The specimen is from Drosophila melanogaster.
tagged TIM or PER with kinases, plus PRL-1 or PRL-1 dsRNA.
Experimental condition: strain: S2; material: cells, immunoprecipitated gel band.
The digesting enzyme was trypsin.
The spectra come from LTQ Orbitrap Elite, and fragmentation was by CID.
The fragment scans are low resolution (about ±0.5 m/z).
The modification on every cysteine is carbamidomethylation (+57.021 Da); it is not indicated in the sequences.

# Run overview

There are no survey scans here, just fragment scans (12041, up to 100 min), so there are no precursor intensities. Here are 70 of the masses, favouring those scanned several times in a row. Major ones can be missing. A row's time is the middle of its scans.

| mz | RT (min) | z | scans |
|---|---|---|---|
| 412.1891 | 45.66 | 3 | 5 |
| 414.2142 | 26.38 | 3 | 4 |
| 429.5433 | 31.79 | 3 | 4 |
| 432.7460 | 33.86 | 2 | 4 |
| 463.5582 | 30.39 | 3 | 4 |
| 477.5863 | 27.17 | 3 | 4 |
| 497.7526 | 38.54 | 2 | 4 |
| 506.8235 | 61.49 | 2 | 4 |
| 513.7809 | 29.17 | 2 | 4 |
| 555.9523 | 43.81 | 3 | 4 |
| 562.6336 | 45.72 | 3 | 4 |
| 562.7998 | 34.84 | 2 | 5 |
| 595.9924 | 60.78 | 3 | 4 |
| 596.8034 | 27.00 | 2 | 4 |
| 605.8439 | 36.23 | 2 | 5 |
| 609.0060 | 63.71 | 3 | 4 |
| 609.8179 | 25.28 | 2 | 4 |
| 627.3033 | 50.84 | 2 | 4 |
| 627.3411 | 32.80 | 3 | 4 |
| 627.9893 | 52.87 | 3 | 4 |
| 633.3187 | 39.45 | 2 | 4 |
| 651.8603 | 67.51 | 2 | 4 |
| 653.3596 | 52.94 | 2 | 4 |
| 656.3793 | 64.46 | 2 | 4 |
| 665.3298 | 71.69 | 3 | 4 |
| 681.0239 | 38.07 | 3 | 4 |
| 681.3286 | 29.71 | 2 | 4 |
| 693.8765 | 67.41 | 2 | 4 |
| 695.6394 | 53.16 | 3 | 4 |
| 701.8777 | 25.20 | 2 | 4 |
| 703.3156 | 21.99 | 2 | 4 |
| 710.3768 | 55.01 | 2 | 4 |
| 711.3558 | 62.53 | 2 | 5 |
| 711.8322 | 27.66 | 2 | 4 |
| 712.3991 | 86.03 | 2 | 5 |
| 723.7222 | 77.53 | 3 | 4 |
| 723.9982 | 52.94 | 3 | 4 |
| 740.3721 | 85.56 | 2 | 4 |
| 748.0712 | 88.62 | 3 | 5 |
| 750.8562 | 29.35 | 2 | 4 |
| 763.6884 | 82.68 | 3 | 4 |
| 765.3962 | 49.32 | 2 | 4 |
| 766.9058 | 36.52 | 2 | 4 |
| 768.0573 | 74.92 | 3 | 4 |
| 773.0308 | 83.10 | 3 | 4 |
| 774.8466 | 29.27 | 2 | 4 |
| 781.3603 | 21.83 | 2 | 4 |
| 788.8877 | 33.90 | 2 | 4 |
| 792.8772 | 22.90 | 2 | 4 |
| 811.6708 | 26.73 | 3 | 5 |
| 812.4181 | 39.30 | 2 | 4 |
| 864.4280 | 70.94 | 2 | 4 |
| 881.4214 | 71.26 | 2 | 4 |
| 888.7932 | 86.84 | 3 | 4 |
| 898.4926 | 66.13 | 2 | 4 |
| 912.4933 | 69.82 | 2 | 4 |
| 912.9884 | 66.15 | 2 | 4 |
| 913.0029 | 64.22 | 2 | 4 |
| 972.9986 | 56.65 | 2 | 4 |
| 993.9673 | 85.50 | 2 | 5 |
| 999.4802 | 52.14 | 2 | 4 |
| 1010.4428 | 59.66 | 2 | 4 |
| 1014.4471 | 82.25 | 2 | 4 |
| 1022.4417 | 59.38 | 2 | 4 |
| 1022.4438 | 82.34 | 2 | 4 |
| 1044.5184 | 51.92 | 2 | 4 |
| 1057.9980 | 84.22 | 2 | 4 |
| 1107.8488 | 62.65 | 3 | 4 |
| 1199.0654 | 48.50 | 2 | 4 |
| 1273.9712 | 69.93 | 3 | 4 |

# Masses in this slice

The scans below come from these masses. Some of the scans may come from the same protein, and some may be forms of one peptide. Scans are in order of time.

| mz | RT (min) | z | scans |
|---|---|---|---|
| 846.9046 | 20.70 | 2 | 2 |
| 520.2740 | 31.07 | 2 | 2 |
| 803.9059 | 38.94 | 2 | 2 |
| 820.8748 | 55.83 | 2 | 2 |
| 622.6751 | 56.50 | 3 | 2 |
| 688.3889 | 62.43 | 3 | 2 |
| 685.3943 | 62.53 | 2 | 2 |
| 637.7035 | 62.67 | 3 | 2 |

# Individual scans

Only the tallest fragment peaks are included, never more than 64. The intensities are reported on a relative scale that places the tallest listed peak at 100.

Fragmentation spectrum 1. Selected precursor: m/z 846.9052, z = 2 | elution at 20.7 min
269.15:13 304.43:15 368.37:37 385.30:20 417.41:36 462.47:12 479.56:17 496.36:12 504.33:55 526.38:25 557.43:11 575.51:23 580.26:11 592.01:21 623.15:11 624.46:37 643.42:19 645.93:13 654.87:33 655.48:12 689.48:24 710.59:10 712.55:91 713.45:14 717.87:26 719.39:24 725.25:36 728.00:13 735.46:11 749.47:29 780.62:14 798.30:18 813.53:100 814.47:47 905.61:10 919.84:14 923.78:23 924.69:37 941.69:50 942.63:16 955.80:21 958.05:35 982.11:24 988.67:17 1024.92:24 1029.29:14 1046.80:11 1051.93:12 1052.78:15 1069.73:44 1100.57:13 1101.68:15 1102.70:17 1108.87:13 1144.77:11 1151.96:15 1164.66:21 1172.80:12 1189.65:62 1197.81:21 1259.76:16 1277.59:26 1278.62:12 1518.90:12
Marked peaks:
- 813.53: y_7
- 712.55: y_6
- 1189.65: b_10
- 504.33: y_4
- 941.69: y_8
- 814.47: y_7 M+1
- 1069.73: y_9
- 624.46: b_5
- 368.37: b_3
- 417.41: y_3
- 575.51: y_5
- 1197.81: y_10
- 1259.76: b_11-NH3
- 942.63: y_8 M+1
- 1101.68: b_9-NH3
- 304.43: y_2
- 713.45: y_6 M+1
- 1100.57: b_9-H2O
- 1518.90: b_13
- 496.36: b_4
- 557.43: y_5-H2O
- 735.46: b_6-NH3
Shortlist:
* [Gln->pyro-Glu]-QQQQQQQTHASLER, probability 99%

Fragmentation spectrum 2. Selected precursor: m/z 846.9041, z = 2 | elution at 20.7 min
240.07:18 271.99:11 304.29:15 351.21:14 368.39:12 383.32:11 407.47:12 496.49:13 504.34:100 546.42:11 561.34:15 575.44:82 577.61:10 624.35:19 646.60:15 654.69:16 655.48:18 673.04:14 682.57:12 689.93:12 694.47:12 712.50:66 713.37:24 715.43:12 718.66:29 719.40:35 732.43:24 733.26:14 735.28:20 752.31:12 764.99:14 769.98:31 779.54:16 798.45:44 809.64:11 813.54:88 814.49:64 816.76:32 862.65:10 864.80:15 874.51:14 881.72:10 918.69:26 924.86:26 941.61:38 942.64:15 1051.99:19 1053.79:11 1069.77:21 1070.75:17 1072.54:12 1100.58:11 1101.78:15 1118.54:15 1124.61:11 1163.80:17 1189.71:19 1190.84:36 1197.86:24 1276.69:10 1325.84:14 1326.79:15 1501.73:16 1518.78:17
Same precursor as scan 1 and at about the same time. The peaks in common include scan 1's y_2, y_4, y_5, y_6, y_7, y_8, y_9 and y_10.
Marked peaks:
- 504.34: y_4
- 813.54: y_7
- 575.44: y_5
- 712.50: y_6
- 941.61: y_8
- 1197.86: y_10
- 713.37: y_6 M+1
- 1069.77: y_9
- 1189.71: b_10
- 624.35: b_5
- 240.07: b_2
- 1518.78: b_13
- 1070.75: y_9 M+1
- 1501.73: b_13-NH3
- 1118.54: b_9
- 304.29: y_2
- 942.64: y_8 M+1
- 351.21: b_3-NH3
- 1325.84: y_11
- 694.47: y_6-H2O
- 368.39: b_3
- 407.47: y_7++
- 752.31: b_6
- 1100.58: b_9-H2O
- 1276.69: b_11
Shortlist:
* [Gln->pyro-Glu]-QQQQQQQTHASLER, probability 99%

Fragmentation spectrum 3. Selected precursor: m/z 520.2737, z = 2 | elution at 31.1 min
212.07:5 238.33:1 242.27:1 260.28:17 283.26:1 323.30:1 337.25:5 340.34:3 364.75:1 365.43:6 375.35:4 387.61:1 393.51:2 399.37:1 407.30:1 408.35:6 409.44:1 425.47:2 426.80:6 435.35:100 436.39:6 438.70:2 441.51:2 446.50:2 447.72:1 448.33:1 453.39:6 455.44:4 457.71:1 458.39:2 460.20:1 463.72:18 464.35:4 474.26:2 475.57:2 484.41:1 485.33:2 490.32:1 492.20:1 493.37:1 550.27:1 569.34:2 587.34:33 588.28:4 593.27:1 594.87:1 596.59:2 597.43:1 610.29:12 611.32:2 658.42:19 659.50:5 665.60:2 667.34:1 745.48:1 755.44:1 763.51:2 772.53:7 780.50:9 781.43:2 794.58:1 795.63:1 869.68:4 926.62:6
Marked peaks:
- 435.35: y_8++ or b_5-H2O
- 587.34: y_5
- 658.42: y_6
- 463.72: y_9++
- 260.28: y_2
- 780.50: b_8
- 772.53: y_7
- 365.43: b_4-NH3
- 453.39: b_5
- 926.62: y_9
- 659.50: y_6 M+1
- 869.68: y_8
- 375.35: y_3
- 588.28: y_5 M+1
- 425.47: a_5
- 569.34: y_5-H2O
- 781.43: b_8 M+1
Shortlist:
* LGPNAPDDLK, probability 99%

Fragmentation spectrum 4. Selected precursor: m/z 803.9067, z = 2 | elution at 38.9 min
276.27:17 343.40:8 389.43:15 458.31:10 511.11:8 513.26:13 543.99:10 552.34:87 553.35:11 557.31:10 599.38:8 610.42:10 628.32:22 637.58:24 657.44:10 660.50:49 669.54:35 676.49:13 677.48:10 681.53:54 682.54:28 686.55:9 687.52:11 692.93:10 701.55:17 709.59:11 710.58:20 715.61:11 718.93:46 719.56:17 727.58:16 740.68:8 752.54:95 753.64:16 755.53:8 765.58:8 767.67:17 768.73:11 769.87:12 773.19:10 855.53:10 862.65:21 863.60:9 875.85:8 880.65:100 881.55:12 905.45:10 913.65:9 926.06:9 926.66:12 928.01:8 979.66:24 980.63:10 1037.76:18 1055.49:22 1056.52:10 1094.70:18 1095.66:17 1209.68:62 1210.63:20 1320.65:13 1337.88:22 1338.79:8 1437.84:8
Marked peaks:
- 880.65: y_7
- 752.54: y_6
- 552.34: y_4
- 1209.68: y_10
- 681.53: y_5
- 660.50: y_11-H2O++
- 718.93: y_12++
- 669.54: y_11++
- 682.54: y_5 M+1
- 979.66: y_8
- 1337.88: y_11
- 628.32: b_6
- 1055.49: b_10
- 862.65: y_7-H2O
- 1210.63: y_10 M+1
- 1094.70: y_9
- 1037.76: b_10-H2O
- 276.27: y_2
- 727.58: b_7
- 753.64: y_6 M+1
- 389.43: y_3
- 1320.65: y_11-NH3
- 513.26: b_5
- 881.55: y_7 M+1
- 926.66: b_9
- 553.35: y_4 M+1
- 709.59: b_7-H2O
- 980.63: y_8 M+1
- 610.42: b_6-H2O
- 855.53: b_8
- 1056.52: b_10 M+1
- 863.60: y_7-H2O M+1
- 1338.79: y_11 M+1
Shortlist:
* AVVQDDVQAEYITR, probability 99%

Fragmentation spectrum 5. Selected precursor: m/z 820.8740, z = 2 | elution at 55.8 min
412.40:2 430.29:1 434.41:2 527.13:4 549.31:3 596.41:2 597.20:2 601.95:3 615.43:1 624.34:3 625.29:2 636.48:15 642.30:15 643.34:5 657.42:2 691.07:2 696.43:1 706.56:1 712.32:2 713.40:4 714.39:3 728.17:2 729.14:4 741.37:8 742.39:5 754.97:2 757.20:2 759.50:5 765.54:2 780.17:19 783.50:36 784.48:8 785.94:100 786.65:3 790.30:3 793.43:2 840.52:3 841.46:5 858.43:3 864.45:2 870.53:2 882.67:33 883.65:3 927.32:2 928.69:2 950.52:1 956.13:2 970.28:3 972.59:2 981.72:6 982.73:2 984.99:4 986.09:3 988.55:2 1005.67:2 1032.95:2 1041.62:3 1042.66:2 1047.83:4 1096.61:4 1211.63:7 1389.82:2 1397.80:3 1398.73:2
Marked peaks:
- 783.50: y_7
- 882.67: y_8
- 636.48: y_6
- 642.30: b_5-H2O
- 741.37: b_6-H2O
- 784.48: y_7 M+1
- 1211.63: y_11
- 981.72: y_9
- 841.46: b_7-NH3
- 759.50: b_6
- 1096.61: y_10
- 883.65: y_8 M+1
- 858.43: b_7
- 549.31: y_5
- 840.52: b_7-H2O
- 1397.80: y_12
- 412.40: b_3-H2O
- 988.55: b_8-NH3
- 864.45: y_8-H2O
- 982.73: y_9 M+1
- 434.41: y_4
- 1398.73: y_12 M+1
Shortlist:
* ENWDDVVFSDSISK, probability 99%

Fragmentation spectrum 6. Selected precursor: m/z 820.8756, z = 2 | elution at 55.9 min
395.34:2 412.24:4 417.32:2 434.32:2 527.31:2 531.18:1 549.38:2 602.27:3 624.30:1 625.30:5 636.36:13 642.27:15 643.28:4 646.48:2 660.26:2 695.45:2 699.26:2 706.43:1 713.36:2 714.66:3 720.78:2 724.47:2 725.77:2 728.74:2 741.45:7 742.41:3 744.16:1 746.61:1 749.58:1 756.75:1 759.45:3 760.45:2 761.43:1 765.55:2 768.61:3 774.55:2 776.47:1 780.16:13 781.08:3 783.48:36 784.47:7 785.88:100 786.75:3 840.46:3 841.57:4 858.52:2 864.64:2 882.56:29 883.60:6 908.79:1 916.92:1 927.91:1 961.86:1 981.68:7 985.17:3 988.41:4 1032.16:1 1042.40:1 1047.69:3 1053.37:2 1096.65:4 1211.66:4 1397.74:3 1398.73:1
Same precursor as scan 5 and at about the same time. Recurring here: that scan's y_5, y_6, y_7, y_8, y_9, y_10, y_11 and y_12.
Marked peaks:
- 783.48: y_7
- 882.56: y_8
- 642.27: b_5-H2O
- 636.36: y_6
- 784.47: y_7 M+1
- 981.68: y_9
- 741.45: b_6-H2O
- 883.60: y_8 M+1
- 1096.65: y_10
- 988.41: b_8-NH3
- 412.24: b_3-H2O
- 1211.66: y_11
- 840.46: b_7-H2O
- 759.45: b_6
- 1397.74: y_12
- 858.52: b_7
- 765.55: y_7-H2O
- 660.26: b_5
- 434.32: y_4
- 417.32: y_4-NH3
- 549.38: y_5
- 1398.73: y_12 M+1
Shortlist:
* ENWDDVVFSDSISK, probability 99%

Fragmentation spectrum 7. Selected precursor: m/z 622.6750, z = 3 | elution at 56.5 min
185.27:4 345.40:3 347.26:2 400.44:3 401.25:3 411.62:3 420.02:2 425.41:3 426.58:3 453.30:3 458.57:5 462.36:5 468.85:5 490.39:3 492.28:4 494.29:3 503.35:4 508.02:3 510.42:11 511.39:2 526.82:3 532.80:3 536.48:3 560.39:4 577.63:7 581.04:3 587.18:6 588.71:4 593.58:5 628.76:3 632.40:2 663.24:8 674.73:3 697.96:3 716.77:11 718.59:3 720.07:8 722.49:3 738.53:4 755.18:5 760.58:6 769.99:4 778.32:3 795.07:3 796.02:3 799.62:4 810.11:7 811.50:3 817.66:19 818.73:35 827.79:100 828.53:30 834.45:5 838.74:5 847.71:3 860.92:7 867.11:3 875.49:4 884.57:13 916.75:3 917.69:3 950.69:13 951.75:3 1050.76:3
Marked peaks:
- 827.79: y_15++
- 818.73: y_15-H2O++
- 817.66: y_7
- 950.69: b_9
- 663.24: y_12++
- 760.58: y_6
- 185.27: a_2
- 799.62: y_7-H2O
- 951.75: b_9 M+1
- 916.75: y_8
Shortlist:
* VIDTLHN[Deamidated]GVVGSWQVLK, probability 85%

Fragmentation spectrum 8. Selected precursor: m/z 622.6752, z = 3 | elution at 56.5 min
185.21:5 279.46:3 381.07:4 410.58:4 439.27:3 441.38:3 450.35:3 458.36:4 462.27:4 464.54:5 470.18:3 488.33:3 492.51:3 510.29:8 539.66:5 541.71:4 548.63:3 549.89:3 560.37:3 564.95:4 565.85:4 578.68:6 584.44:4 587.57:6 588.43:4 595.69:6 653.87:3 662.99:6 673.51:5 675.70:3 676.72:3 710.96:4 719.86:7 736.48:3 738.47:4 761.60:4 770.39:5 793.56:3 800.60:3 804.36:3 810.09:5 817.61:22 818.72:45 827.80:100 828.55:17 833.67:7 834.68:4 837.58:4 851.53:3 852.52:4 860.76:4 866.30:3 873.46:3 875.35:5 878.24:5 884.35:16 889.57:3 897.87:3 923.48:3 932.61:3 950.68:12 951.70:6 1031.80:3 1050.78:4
The same precursor as scan 7 and at about the same time. Shared peaks include scan 7's b_9, y_7, y_12++ and y_15++.
Marked peaks:
- 827.80: y_15++
- 818.72: y_15-H2O++
- 817.61: y_7
- 884.35: y_16++
- 950.68: b_9
- 951.70: b_9 M+1
- 662.99: y_12++
- 673.51: y_5
- 851.53: b_8
Shortlist:
* VIDTLHN[Deamidated]GVVGSWQVLK, probability 85%

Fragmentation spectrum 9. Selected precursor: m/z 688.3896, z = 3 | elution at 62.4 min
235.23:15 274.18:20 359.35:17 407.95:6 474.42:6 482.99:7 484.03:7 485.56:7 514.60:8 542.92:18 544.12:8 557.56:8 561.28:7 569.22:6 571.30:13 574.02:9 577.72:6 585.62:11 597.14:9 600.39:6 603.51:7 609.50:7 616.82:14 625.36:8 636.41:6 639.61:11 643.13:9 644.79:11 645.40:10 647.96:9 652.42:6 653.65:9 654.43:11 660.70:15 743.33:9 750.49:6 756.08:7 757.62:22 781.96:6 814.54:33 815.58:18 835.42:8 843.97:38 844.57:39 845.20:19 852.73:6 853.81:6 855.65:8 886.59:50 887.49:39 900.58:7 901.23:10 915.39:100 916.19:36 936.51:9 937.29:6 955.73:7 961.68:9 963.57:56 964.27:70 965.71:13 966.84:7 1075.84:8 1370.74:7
Marked peaks:
- 915.39: y_17++
- 963.57: y_18++
- 886.59: y_16++
- 843.97: b_16-H2O++
- 814.54: y_8
- 757.62: y_7
- 274.18: b_3-H2O
- 542.92: b_10-H2O++
- 815.58: y_8 M+1
- 359.35: y_3
- 235.23: b_2
- 643.13: y_18+++
- 961.68: y_9
- 625.36: b_11++
- 900.58: b_17-H2O++
- 561.28: y_5
- 407.95: y_8++
- 474.42: y_4
Shortlist:
* HPGFVRPVVLFGPVSDLAR, probability 99%

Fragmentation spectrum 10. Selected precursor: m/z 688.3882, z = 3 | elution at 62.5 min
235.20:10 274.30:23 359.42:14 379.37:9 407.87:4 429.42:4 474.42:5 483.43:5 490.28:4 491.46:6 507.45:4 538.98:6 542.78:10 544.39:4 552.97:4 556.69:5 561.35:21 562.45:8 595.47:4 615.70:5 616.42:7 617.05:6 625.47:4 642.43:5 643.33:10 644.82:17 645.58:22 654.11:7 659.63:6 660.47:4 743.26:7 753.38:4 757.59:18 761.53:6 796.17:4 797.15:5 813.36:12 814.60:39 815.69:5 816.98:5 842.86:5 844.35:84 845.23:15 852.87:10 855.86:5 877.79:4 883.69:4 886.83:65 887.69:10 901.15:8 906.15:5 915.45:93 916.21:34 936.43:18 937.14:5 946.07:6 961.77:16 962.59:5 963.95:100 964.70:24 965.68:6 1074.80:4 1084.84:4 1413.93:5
Same precursor as scan 9 and at about the same time. Shared peaks include scan 9's y_5, y_7, y_8, y_8++, y_9, y_16++, y_17++ and y_18++.
Marked peaks:
- 963.95: y_18++
- 915.45: y_17++
- 844.35: b_16-H2O++
- 886.83: y_16++
- 814.60: y_8
- 274.30: b_3-H2O
- 561.35: y_5
- 936.43: b_18-H2O++
- 757.59: y_7
- 961.77: y_9
- 359.42: y_3
- 813.36: y_15++
- 852.87: b_16++
- 235.20: b_2
- 542.78: y_15+++ or b_10-H2O++
- 379.37: y_7++
- 562.45: y_5 M+1
- 654.11: b_12++
- 642.43: y_6-H2O
- 474.42: y_4
- 962.59: y_9 M+1
- 815.69: y_8 M+1
- 906.15: y_17-H2O++
- 1084.84: b_10-H2O
- 544.39: y_5-NH3
- 877.79: y_16-H2O++
- 625.47: b_11++
- 407.87: y_8++
- 1074.80: y_10
Shortlist:
* HPGFVRPVVLFGPVSDLAR, probability 99%

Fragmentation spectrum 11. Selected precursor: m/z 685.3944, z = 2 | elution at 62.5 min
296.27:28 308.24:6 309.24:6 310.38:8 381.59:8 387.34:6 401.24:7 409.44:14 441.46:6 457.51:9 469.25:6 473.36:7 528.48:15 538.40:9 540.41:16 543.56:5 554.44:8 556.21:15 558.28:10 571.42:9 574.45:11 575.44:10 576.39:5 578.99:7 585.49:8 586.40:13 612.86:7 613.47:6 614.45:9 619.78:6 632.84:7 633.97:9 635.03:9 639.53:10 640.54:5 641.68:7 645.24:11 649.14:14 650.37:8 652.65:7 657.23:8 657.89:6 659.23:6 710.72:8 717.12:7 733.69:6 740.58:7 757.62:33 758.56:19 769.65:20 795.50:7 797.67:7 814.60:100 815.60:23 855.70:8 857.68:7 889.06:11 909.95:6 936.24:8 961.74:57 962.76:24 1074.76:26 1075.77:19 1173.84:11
Relative to scan 10, the neutral mass is about 693.37 Da lighter. Recurring here: that scan's y_7, y_8, y_9 and y_10.
Marked peaks:
- 814.60: y_8
- 961.74: y_9
- 757.62: y_7
- 296.27: b_3
- 1074.76: y_10
- 962.76: y_9 M+1
- 815.60: y_8 M+1
- 1075.77: y_10 M+1
- 758.56: y_7 M+1
- 528.48: a_5
- 409.44: b_4
- 1173.84: y_11
- 585.49: a_6
- 740.58: y_7-NH3
- 613.47: b_6
Shortlist:
* PVVLFGPVSDLAR, probability 99%

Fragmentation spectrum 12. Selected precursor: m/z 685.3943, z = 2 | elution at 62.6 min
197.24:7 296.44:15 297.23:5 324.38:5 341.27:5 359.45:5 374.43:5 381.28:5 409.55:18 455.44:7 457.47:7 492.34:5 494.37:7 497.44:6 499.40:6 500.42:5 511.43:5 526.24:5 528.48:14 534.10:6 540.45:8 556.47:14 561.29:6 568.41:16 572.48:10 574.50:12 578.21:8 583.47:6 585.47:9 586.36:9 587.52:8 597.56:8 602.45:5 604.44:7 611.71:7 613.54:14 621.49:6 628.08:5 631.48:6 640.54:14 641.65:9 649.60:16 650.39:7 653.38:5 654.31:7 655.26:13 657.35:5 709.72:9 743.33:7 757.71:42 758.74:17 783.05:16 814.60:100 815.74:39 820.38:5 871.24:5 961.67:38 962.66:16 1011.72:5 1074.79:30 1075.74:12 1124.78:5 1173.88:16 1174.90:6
Same precursor as scan 11 and at about the same time. Recurring here: that scan's b_3, b_4, b_6, y_7, y_8, y_9, y_10 and y_11.
Marked peaks:
- 814.60: y_8
- 757.71: y_7
- 815.74: y_8 M+1
- 961.67: y_9
- 1074.79: y_10
- 409.55: b_4
- 758.74: y_7 M+1
- 962.66: y_9 M+1
- 1173.88: y_11
- 296.44: b_3
- 528.48: a_5
- 613.54: b_6
- 556.47: b_5
- 1075.74: y_10 M+1
- 457.47: y_4-NH3
- 197.24: b_2
- 1174.90: y_11 M+1
- 359.45: y_3
- 1011.72: b_10
- 1124.78: b_11
Shortlist:
* PVVLFGPVSDLAR, probability 99%

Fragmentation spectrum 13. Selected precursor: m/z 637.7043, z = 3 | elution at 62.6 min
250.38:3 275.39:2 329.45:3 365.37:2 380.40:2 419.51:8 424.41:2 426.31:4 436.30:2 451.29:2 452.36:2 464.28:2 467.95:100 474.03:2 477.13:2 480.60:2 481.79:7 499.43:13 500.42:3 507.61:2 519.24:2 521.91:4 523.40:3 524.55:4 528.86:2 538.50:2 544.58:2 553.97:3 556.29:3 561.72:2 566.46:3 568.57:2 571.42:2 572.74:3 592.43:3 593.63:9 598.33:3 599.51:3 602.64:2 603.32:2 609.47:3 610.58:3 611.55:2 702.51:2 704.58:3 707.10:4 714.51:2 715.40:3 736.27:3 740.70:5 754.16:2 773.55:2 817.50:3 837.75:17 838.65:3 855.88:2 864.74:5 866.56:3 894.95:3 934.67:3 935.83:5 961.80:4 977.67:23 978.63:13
Marked peaks:
- 467.95: y_10++
- 977.67: b_8
- 837.75: y_9
- 499.43: y_5
- 978.63: b_8 M+1
- 419.51: y_9++
- 864.74: b_7
- 740.70: y_8
- 524.55: y_11++
- 707.10: b_13++
- 500.42: y_5 M+1
- 934.67: y_10
- 838.65: y_9 M+1
Shortlist:
* LWHVSLQIPPGAIPAGVR, probability 90%

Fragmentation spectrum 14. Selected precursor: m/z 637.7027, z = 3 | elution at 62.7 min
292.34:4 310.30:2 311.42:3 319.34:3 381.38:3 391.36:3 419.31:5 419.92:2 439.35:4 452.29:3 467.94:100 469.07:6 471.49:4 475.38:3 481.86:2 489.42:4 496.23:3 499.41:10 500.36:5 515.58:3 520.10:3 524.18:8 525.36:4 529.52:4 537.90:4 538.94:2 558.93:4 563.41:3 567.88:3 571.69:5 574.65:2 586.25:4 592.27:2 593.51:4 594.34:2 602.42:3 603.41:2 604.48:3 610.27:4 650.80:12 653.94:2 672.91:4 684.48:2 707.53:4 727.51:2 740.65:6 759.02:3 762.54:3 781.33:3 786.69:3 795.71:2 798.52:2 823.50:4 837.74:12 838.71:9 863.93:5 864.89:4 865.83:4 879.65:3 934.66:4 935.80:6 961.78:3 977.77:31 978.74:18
The same precursor as scan 13 and at about the same time. Recurring here: scan 13's b_8, y_5, y_8, y_9, y_10 and y_10++.
Marked peaks:
- 467.94: y_10++
- 977.77: b_8
- 978.74: b_8 M+1
- 650.80: b_12++
- 837.74: y_9
- 499.41: y_5
- 740.65: y_8
- 934.66: y_10
Shortlist:
* LWHVSLQIPPGAIPAGVR, probability 80%

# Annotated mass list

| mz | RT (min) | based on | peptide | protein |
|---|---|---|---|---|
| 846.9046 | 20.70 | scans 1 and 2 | [Gln->pyro-Glu]-QQQQQQQTHASLER | pyd |
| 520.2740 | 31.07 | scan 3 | LGPNAPDDLK | pyd |
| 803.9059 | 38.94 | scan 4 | AVVQDDVQAEYITR | pyd |
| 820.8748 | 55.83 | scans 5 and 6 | ENWDDVVFSDSISK | pyd |
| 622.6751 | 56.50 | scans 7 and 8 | VIDTLHN[Deamidated]GVVGSWQVLK | pyd |
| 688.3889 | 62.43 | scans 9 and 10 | HPGFVRPVVLFGPVSDLAR | pyd |
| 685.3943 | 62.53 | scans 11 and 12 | PVVLFGPVSDLAR | pyd |
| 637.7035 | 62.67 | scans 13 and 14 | LWHVSLQIPPGAIPAGVR | pyd |

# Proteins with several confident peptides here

- Scans 1, 2, 3, 4, 5, 6, 7, 8, 9, 10, 11, 12 and 13: 8 peptides of Polychaetoid, isoform O (pyd, A0A0B4K6Y7). These scans cover residues 754-770, 830-843, 854-872, 1192-1205, 1220-1233, 1278-1287 and 2279-2296 of its 2395 residues. Scan 14 may belong here too.